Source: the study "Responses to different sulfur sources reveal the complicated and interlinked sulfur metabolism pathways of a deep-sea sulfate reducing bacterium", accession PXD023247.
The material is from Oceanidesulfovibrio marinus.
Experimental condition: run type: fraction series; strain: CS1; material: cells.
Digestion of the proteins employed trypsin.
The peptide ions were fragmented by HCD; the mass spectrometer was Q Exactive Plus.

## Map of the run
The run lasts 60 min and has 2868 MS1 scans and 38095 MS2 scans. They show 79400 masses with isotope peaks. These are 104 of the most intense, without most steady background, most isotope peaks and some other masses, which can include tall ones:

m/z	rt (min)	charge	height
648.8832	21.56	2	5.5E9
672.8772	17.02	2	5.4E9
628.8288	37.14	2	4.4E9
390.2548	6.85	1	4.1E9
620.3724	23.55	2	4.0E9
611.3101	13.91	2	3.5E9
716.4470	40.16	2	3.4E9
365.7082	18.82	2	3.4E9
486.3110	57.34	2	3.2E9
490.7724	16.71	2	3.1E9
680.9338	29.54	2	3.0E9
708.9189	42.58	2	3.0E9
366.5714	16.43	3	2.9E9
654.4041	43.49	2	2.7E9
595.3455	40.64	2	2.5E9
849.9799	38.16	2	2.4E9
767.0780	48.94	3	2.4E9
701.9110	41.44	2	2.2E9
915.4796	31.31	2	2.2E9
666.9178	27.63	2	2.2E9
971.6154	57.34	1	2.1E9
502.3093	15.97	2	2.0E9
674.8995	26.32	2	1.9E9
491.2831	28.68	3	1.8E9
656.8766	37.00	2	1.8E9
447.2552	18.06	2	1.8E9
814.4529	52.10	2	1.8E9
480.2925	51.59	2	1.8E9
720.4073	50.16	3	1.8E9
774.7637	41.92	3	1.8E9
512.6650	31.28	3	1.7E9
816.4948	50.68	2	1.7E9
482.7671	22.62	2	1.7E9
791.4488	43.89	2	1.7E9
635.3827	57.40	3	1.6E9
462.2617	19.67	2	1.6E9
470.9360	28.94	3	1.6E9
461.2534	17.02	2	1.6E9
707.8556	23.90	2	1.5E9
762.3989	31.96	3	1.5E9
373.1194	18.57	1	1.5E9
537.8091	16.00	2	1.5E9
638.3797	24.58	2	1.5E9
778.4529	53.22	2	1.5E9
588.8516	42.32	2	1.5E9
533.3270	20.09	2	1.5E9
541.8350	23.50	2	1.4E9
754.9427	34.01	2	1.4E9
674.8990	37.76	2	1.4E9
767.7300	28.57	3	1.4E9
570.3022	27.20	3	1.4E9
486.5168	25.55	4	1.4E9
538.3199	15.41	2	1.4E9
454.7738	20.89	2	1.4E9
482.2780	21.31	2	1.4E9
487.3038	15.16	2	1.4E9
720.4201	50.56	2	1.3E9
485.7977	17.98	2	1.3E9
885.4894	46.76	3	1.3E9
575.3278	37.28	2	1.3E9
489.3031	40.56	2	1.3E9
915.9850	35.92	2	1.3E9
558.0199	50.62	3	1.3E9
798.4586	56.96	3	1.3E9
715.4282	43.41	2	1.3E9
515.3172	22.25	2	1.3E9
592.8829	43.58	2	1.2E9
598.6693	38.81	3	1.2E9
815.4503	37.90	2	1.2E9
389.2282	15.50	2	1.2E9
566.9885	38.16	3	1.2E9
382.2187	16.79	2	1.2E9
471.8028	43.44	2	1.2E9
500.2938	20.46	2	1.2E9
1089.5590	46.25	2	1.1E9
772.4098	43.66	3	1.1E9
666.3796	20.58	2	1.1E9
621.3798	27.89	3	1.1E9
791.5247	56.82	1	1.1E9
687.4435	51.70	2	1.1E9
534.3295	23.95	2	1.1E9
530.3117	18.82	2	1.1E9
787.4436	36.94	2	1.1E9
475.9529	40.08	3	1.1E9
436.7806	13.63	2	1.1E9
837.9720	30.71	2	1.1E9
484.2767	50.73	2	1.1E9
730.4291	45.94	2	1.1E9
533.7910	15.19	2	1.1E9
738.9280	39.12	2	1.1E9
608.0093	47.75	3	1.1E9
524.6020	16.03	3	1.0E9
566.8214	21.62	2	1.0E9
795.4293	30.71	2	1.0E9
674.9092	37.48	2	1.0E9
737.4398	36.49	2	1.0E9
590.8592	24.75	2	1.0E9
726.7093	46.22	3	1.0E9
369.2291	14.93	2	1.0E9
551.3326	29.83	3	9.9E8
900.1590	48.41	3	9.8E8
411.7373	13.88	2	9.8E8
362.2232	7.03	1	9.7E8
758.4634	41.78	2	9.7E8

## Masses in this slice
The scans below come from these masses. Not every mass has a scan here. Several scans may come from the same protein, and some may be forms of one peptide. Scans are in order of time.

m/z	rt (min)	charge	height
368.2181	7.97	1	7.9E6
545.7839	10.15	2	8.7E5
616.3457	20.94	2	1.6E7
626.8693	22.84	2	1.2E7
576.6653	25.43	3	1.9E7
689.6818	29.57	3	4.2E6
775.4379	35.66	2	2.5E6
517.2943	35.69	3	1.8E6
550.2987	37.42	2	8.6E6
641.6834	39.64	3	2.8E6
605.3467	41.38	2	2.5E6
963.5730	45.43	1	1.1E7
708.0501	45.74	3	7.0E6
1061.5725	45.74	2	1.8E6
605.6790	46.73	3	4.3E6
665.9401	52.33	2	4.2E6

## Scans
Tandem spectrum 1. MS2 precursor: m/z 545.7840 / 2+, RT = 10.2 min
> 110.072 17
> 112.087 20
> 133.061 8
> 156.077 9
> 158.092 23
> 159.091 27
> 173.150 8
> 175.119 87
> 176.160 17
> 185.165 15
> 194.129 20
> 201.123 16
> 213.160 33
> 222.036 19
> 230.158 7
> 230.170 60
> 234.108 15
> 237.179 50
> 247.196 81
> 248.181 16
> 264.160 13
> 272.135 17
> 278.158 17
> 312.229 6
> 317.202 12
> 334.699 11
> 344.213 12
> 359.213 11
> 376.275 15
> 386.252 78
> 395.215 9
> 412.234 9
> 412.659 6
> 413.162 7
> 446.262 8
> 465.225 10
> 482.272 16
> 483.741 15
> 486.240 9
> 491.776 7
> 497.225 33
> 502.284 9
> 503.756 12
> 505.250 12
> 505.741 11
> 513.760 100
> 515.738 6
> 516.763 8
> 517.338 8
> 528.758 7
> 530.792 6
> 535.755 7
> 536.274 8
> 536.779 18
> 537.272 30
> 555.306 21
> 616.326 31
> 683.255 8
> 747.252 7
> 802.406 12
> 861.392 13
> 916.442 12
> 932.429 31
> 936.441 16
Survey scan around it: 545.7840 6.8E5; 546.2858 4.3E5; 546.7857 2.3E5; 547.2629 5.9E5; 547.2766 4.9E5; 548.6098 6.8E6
Proposed peptide: [TMT6plex]-SGQNWNR
Confidence in the match: 0.95
Other candidates: none
Fragment ions: {"112.087": "Imm-R-NH3", "158.092": "y1-NH3", "159.091": "Imm-W", "175.119": "y1", "230.170": "intact tag", "272.135": "y2-NH3", "317.202": "b1", "502.284": "b3", "536.779": "prec-H2O++", "537.272": "prec-NH3++", "616.326": "b4", "802.406": "b5", "916.442": "b6"}

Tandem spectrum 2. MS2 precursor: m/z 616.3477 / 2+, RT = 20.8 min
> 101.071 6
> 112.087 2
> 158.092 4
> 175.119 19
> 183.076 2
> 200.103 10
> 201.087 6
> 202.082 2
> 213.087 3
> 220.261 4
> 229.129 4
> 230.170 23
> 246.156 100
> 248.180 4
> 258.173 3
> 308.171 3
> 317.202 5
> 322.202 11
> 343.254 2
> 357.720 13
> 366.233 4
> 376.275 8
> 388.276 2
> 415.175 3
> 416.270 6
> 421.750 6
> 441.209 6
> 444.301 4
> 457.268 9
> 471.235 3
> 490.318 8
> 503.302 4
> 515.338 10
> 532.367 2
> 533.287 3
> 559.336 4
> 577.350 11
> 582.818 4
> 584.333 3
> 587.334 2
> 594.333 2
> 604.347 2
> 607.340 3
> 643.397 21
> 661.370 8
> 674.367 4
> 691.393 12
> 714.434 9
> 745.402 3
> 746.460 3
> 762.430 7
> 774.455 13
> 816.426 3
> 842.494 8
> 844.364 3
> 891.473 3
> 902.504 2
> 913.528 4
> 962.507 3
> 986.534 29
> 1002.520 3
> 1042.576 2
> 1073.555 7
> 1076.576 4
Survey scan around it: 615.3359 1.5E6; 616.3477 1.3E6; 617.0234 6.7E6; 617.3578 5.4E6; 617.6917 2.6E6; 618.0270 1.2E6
Proposed peptide: [TMT6plex]-SVSTGLPDAR
Confidence in the match: 0.99
Other candidates: none
Fragment ions: {"112.087": "Imm-R-NH3", "158.092": "y1-NH3", "175.119": "y1", "213.087": "internal-PD", "229.129": "y2-NH3", "230.170": "intact tag", "246.156": "y2", "317.202": "b1", "388.276": "a2", "416.270": "b2", "441.209": "y4-NH3", "503.302": "b3", "604.347": "b4", "607.340": "prec-H2O++", "661.370": "b5", "746.460": "a6", "774.455": "b6", "816.426": "y8", "986.534": "b8"}

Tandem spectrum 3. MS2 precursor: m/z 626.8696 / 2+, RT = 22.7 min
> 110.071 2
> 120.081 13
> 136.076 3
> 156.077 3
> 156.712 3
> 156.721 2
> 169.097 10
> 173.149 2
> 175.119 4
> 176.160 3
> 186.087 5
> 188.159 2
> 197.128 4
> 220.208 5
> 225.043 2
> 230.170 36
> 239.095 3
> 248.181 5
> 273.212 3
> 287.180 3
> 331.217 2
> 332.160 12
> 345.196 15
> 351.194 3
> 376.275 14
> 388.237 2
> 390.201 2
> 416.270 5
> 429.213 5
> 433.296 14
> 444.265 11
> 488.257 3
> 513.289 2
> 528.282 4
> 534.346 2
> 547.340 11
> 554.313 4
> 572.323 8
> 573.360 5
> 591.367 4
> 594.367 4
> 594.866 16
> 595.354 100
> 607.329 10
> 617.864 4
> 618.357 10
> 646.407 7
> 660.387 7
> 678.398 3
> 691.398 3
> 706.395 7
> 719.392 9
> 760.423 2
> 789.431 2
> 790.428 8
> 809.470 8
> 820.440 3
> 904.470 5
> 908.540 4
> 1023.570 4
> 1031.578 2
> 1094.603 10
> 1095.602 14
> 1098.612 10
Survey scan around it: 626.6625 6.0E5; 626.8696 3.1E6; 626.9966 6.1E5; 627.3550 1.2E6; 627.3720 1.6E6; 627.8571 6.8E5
Proposed peptide: [TMT6plex]-DVYVNGK[TMT6plex]
Confidence in the match: 0.99
Other candidates: none
Fragment ions: {"136.076": "Imm-Y", "230.170": "intact tag", "345.196": "b1", "376.275": "y1", "416.270": "a2", "433.296": "y2", "444.265": "b2", "547.340": "y3", "607.329": "b3", "617.864": "prec-H2O++", "618.357": "prec-NH3++", "646.407": "y4", "678.398": "a4", "706.395": "b4", "809.470": "y5", "820.440": "b5", "908.540": "y6"}

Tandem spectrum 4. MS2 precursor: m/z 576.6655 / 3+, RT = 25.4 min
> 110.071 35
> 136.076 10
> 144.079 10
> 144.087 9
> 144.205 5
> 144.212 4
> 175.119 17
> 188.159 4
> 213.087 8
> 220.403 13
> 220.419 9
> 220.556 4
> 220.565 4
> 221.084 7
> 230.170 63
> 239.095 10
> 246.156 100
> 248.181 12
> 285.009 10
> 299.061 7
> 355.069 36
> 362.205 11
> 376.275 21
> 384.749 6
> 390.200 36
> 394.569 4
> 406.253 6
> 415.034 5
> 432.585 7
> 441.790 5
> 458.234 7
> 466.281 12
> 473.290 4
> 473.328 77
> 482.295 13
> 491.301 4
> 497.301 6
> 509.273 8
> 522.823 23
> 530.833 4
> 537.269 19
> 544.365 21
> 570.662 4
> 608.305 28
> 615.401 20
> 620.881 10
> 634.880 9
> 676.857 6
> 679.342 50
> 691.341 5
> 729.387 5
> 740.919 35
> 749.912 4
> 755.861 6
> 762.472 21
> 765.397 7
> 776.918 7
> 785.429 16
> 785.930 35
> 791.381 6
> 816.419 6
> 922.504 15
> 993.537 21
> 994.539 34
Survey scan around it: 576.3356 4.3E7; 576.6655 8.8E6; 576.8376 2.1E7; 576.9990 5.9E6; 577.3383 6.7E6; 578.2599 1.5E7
Proposed peptide: [TMT6plex]-RQPLSVSTGLPDAR isolated at M+2
Confidence in the match: 0.60
Other candidates: none of these - 0.40
Fragment ions: {"175.119": "y1", "230.170": "intact tag", "246.156": "y2", "406.253": "b5++", "458.234": "y4", "497.301": "b2-NH3", "634.880": "b10++", "729.387": "y7", "740.919": "b12++", "816.419": "y8"}

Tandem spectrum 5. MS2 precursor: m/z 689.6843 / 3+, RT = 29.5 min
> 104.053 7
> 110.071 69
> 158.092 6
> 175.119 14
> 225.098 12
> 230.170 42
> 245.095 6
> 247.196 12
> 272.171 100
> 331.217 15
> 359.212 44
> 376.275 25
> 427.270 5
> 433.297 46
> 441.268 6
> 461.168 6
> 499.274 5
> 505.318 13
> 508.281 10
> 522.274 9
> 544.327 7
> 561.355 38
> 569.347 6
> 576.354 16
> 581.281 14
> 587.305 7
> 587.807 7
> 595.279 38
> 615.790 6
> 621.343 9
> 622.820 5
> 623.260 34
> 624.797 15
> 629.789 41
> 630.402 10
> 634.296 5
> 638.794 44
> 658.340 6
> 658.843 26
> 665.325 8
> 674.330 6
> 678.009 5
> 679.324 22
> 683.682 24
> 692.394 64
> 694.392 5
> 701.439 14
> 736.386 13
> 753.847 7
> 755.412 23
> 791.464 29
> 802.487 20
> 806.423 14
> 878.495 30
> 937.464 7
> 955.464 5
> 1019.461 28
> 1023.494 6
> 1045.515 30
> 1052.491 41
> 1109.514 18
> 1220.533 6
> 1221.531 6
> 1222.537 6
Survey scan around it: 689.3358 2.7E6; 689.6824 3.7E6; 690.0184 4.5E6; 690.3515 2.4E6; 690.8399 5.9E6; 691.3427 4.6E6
Proposed peptide: [TMT6plex]-YEVANMDHSVMQGK[TMT6plex]
Confidence in the match: 0.98
Other candidates: none
Fragment ions: {"104.053": "Imm-M", "110.071": "Imm-H", "225.098": "internal-HS", "230.170": "intact tag", "376.275": "y1", "433.297": "y2", "499.274": "y7-H2O++", "508.281": "y7++", "522.274": "b2", "544.327": "y3-NH3", "561.355": "y3", "595.279": "b8++", "621.343": "b3", "629.789": "b9-H2O++", "638.794": "b9++", "679.324": "b10-H2O++", "683.682": "prec-H2O+++", "753.847": "b11++", "791.464": "y5", "806.423": "b5", "878.495": "y6", "937.464": "b6", "1052.491": "b7"}

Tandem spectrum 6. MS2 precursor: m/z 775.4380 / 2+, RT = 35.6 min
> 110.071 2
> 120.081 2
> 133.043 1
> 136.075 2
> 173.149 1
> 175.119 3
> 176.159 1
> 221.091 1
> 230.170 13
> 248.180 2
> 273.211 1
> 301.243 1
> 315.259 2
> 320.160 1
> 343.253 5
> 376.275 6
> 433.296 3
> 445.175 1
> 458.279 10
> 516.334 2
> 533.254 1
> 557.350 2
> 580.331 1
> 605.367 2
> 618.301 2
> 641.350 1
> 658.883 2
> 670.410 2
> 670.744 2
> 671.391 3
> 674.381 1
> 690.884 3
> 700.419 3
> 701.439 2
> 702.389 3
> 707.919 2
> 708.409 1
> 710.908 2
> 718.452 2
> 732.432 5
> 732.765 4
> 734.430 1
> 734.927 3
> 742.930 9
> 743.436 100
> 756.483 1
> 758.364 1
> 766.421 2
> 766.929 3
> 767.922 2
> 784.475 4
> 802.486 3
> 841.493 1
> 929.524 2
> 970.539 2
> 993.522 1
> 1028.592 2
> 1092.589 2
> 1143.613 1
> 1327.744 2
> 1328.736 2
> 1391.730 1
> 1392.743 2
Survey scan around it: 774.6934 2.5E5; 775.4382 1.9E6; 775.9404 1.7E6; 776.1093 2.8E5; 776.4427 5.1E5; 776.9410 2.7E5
Proposed peptide: [TMT6plex]-LDVNLGEM[Oxidation]GK[TMT6plex]
Confidence in the match: 0.99
Other candidates: none
Fragment ions: {"230.170": "intact tag", "315.259": "a1", "343.253": "b1", "376.275": "y1", "433.296": "y2", "458.279": "b2", "516.334": "y3-CH4SO", "557.350": "b3", "580.331": "y3", "671.391": "b4", "743.436": "prec-CH4SO++", "756.483": "a5", "784.475": "b5", "841.493": "b6", "929.524": "y7-CH4SO", "970.539": "b7", "993.522": "y7", "1028.592": "y8-CH4SO", "1092.589": "y8", "1143.613": "y9-CH4SO"}

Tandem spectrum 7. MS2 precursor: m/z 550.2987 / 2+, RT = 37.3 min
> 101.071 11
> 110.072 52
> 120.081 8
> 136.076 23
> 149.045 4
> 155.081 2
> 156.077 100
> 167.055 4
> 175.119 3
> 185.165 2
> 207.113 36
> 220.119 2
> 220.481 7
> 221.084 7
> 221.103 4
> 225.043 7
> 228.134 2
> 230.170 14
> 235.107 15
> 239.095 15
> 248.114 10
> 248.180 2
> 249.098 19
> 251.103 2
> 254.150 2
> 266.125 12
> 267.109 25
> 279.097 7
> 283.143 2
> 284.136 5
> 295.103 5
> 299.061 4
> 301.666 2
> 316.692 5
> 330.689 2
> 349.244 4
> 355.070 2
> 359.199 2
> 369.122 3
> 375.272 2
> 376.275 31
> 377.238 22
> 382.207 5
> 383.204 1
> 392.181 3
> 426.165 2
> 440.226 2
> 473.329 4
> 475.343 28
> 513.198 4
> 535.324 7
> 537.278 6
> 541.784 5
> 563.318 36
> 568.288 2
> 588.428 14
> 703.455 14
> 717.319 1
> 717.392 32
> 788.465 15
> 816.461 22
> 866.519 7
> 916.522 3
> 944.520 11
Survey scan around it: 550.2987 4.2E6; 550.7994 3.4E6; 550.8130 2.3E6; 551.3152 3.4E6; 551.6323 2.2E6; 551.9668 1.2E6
Proposed peptide: [TMT6plex]-FWPGVQH
Confidence in the match: 0.99
Other candidates: none
Fragment ions: {"101.071": "Imm-Q", "110.072": "Imm-H", "120.081": "Imm-F", "155.081": "internal-PG", "156.077": "y1", "228.134": "internal-VQ", "230.170": "intact tag", "254.150": "internal-PGV", "266.125": "y2-H2O", "267.109": "y2-NH3", "284.136": "y2", "349.244": "a1", "377.238": "b1", "382.207": "internal-PGVQ", "383.204": "y3", "440.226": "y4", "535.324": "a2", "537.278": "y5", "541.784": "prec-NH3++", "563.318": "b2", "717.392": "b4", "788.465": "a5", "816.461": "b5", "916.522": "a6", "944.520": "b6"}

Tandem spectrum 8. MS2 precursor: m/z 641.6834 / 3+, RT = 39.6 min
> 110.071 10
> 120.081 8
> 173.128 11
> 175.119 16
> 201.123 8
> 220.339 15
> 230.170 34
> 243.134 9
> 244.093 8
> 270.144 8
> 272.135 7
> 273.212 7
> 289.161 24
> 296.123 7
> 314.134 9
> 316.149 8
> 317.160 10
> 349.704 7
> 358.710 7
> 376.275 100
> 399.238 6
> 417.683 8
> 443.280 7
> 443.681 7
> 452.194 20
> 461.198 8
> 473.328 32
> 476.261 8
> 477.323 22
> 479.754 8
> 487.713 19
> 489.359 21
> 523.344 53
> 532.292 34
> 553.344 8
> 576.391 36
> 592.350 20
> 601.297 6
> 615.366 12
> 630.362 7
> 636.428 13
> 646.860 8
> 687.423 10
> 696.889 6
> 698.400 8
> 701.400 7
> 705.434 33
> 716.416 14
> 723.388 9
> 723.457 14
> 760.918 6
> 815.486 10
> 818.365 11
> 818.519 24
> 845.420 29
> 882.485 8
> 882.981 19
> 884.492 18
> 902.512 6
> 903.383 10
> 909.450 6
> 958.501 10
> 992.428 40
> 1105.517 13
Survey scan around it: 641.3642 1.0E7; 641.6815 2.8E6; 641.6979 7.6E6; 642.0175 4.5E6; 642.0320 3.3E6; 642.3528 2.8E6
Proposed peptide: [TMT6plex]-C[Carbamidomethyl]SGNEGSAIIESLK[TMT6plex]
Confidence in the match: 0.90
Other candidates: none
Fragment ions: {"230.170": "intact tag", "376.275": "y1", "489.359": "y2", "576.391": "y3", "687.423": "y4-H2O", "705.434": "y4", "818.519": "y5", "903.383": "b7-H2O", "992.428": "b8", "1105.517": "b9"}

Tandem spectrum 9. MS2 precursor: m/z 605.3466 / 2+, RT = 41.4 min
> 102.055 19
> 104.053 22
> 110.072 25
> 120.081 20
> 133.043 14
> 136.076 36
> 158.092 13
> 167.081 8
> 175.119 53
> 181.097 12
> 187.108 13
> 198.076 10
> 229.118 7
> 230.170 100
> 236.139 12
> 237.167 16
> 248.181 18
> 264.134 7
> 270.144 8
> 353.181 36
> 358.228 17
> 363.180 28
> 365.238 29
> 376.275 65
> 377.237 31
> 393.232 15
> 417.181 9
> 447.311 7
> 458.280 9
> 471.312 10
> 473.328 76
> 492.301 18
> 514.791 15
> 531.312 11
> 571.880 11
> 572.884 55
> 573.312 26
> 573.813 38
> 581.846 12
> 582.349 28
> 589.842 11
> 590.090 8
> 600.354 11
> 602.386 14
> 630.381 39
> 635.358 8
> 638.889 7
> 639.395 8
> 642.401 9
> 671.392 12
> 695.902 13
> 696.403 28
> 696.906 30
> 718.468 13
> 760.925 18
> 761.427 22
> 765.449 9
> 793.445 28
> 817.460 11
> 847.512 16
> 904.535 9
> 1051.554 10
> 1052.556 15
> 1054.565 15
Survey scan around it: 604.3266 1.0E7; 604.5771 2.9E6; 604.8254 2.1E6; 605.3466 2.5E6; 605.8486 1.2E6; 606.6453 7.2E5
Proposed peptide: [TMT6plex]-YVLLEGMR
Confidence in the match: 0.99
Other candidates: none
Fragment ions: {"102.055": "Imm-E", "104.053": "Imm-M", "136.076": "Imm-Y", "158.092": "y1-NH3", "175.119": "y1", "230.170": "intact tag", "363.180": "y3", "365.238": "a1", "393.232": "b1", "492.301": "b2", "718.468": "b4", "817.460": "y7", "847.512": "b5", "904.535": "b6"}

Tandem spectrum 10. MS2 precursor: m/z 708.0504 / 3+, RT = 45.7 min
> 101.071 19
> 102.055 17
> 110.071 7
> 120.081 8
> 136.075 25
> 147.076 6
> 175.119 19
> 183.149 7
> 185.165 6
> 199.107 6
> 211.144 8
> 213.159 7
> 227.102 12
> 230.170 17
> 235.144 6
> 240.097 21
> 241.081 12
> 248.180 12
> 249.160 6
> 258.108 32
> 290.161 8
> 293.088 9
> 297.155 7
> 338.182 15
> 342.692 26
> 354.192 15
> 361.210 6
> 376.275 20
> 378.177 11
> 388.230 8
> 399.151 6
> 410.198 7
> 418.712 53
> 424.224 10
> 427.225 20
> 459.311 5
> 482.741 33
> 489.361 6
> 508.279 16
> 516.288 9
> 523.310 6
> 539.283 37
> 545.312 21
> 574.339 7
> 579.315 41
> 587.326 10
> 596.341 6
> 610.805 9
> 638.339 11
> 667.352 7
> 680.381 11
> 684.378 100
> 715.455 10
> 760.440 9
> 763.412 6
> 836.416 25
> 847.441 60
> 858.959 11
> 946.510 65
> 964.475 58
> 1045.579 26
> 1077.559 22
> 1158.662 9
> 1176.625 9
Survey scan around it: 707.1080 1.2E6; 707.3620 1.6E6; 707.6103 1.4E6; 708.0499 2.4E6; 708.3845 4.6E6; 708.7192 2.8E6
Proposed peptide: [TMT6plex]-MFAQEQLVVYPAQGVGR
Confidence in the match: 0.99
Other candidates: none
Fragment ions: {"101.071": "Imm-Q", "102.055": "Imm-E", "120.081": "Imm-F", "136.075": "Imm-Y", "175.119": "y1", "185.165": "internal-LV-CO", "213.159": "internal-LV", "230.170": "intact tag", "240.097": "internal-QE-H2O", "258.108": "internal-QE", "297.155": "internal-PAQ", "342.692": "y7++", "361.210": "b1", "388.230": "y4", "424.224": "y8++", "508.279": "b2", "516.288": "y5", "579.315": "b3", "587.326": "y6", "667.352": "y7-NH3", "684.378": "y7", "763.412": "y14-H2O++", "836.416": "b5", "847.441": "y8", "946.510": "y9", "964.475": "b6", "1045.579": "y10", "1077.559": "b7", "1158.662": "y11", "1176.625": "b8"}

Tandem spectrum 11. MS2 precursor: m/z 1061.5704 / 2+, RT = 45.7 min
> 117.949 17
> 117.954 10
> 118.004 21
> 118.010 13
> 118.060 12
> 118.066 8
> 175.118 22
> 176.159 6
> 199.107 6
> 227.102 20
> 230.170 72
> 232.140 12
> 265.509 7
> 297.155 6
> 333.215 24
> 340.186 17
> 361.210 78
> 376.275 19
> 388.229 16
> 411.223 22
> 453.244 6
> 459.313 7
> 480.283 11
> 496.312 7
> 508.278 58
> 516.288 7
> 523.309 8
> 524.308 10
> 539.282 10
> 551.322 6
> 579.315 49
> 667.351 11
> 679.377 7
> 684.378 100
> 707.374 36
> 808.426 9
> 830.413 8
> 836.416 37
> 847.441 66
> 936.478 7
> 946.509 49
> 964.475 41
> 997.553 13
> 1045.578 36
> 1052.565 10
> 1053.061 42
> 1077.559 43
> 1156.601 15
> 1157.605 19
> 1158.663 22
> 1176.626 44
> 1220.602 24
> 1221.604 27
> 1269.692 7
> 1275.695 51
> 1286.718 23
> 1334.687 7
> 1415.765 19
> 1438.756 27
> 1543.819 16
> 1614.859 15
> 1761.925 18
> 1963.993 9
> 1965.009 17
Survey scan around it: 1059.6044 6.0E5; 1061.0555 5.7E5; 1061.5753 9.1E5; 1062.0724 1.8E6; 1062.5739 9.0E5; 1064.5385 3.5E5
Same neutral mass as scan 10, in a different charge state and at about the same time. Recurring here: that scan's y1, y4, y5, y7, y8, y9, y10 and y11.
Proposed peptide: [TMT6plex]-MFAQEQLVVYPAQGVGR
Confidence in the match: 0.99
Other candidates: none
Fragment ions: {"175.118": "y1", "230.170": "intact tag", "232.140": "y2", "297.155": "internal-PAQ", "333.215": "a1", "361.210": "b1", "388.229": "y4", "453.244": "internal-PAQGV", "480.283": "a2", "508.278": "b2", "516.288": "y5", "551.322": "a3", "579.315": "b3", "667.351": "y7-NH3", "679.377": "a4", "684.378": "y7", "707.374": "b4", "808.426": "a5", "830.413": "y8-NH3", "836.416": "b5", "847.441": "y8", "936.478": "a6", "946.509": "y9", "964.475": "b6", "1045.578": "y10", "1052.565": "prec-H2O++", "1053.061": "prec-NH3++", "1077.559": "b7", "1158.663": "y11", "1176.626": "b8", "1269.692": "y12-NH3", "1275.695": "b9", "1286.718": "y12", "1415.765": "y13", "1438.756": "b10", "1543.819": "y14", "1614.859": "y15", "1761.925": "y16"}

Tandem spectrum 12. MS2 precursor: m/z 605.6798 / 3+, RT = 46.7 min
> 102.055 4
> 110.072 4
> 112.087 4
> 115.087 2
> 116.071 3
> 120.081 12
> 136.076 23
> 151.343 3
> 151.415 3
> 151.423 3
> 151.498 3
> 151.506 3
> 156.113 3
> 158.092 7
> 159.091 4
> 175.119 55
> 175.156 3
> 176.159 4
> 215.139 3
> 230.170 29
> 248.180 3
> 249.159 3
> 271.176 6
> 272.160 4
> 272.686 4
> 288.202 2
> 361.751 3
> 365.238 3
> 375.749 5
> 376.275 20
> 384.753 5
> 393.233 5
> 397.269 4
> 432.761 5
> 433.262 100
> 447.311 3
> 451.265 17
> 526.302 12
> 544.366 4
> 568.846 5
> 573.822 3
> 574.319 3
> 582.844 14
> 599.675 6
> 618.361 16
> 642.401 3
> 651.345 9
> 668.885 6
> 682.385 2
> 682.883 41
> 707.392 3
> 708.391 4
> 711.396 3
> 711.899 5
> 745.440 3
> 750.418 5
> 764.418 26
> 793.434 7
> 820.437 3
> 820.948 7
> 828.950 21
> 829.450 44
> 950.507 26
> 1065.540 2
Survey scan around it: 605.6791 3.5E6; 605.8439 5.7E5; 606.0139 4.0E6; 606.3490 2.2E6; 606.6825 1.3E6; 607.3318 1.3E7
Proposed peptide: [TMT6plex]-YK[TMT6plex]DWLAEYIR
Confidence in the match: 0.99
Other candidates: none
Fragment ions: {"102.055": "Imm-E", "112.087": "Imm-R-NH3", "136.076": "Imm-Y", "158.092": "y1-NH3", "159.091": "Imm-W", "175.119": "y1", "230.170": "intact tag", "271.176": "y2-NH3", "288.202": "y2", "365.238": "a1", "375.749": "b2++", "393.233": "b1", "433.262": "b3++", "451.265": "y3", "526.302": "b4++", "582.844": "b5++", "599.675": "prec-H2O+++", "618.361": "b6++", "651.345": "y5", "682.883": "b7++", "711.899": "y9++", "950.507": "y7", "1065.540": "y8"}

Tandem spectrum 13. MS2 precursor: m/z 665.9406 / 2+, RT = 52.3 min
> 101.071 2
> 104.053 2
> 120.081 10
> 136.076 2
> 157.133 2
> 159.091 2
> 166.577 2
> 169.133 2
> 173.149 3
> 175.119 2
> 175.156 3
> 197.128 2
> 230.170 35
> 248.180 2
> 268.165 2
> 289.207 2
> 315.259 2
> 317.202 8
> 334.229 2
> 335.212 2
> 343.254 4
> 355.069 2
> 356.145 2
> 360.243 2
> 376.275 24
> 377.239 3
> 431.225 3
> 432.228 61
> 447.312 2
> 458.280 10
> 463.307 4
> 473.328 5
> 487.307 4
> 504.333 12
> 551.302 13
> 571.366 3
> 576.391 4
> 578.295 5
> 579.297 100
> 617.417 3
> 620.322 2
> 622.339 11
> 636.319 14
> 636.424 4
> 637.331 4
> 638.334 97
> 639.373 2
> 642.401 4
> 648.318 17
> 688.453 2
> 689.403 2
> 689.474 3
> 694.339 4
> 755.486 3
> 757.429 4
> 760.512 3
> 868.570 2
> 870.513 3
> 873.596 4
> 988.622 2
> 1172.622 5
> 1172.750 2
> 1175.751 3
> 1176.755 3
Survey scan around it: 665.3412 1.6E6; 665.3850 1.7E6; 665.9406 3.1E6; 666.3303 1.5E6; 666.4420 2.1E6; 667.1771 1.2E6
Proposed peptide: [TMT6plex]-LDLALLSK[TMT6plex]
Confidence in the match: 0.90
Other candidates: none
Fragment ions: {"230.170": "intact tag", "315.259": "a1", "343.254": "b1", "376.275": "y1", "458.280": "b2", "463.307": "y2", "571.366": "b3", "576.391": "y3", "642.401": "b4", "689.474": "y4", "755.486": "b5", "760.512": "y5", "868.570": "b6", "873.596": "y6", "988.622": "y7"}

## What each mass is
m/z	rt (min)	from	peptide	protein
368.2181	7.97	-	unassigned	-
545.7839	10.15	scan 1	[TMT6plex]-SGQNWNR	CarD family transcriptional regulator (A0ABX6NCC9)
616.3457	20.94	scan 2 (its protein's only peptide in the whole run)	[TMT6plex]-SVSTGLPDAR	xth (rests on one peptide)
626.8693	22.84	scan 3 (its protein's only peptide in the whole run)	[TMT6plex]-DVYVNGK[TMT6plex]	lepB (rests on one peptide)
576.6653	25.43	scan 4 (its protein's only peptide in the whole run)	[TMT6plex]-RQPLSVSTGLPDAR isolated at M+2 (uncertain)	xth, if the peptide is right (rests on one peptide)
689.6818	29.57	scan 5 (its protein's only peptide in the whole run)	[TMT6plex]-YEVANMDHSVMQGK[TMT6plex]	Amine oxidase (A0ABX6NM95) (rests on one peptide)
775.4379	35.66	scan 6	[TMT6plex]-LDVNLGEM[Oxidation]GK[TMT6plex]	metG
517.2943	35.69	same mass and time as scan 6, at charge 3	[TMT6plex]-LDVNLGEM[Oxidation]GK[TMT6plex]	metG
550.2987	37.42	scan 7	[TMT6plex]-FWPGVQH	metG
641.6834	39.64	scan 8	[TMT6plex]-C[Carbamidomethyl]SGNEGSAIIESLK[TMT6plex]	CarD family transcriptional regulator (A0ABX6NCC9)
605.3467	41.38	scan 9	[TMT6plex]-YVLLEGMR	metG
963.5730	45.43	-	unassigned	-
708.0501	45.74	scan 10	[TMT6plex]-MFAQEQLVVYPAQGVGR	CarD family transcriptional regulator (A0ABX6NCC9)
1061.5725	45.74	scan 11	[TMT6plex]-MFAQEQLVVYPAQGVGR	CarD family transcriptional regulator (A0ABX6NCC9)
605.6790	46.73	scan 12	[TMT6plex]-YK[TMT6plex]DWLAEYIR	metG
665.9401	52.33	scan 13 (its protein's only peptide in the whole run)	[TMT6plex]-LDLALLSK[TMT6plex]	Site-specific integrase (A0ABX6NII1) (rests on one peptide)

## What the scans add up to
- Scans 1, 8, 10 and 11: 3 peptides of CarD family transcriptional regulator (E8L03_04595, A0ABX6NCC9). These scans cover residues 1-17, 61-74 and 83-89 of its 170 residues.
- Scans 6, 7, 9 and 12: 4 peptides of Methionine--tRNA ligase (metG, A0ABX6NAD1). These scans cover residues 165-174, 249-255, 444-451 and 578-587 of its 653 residues.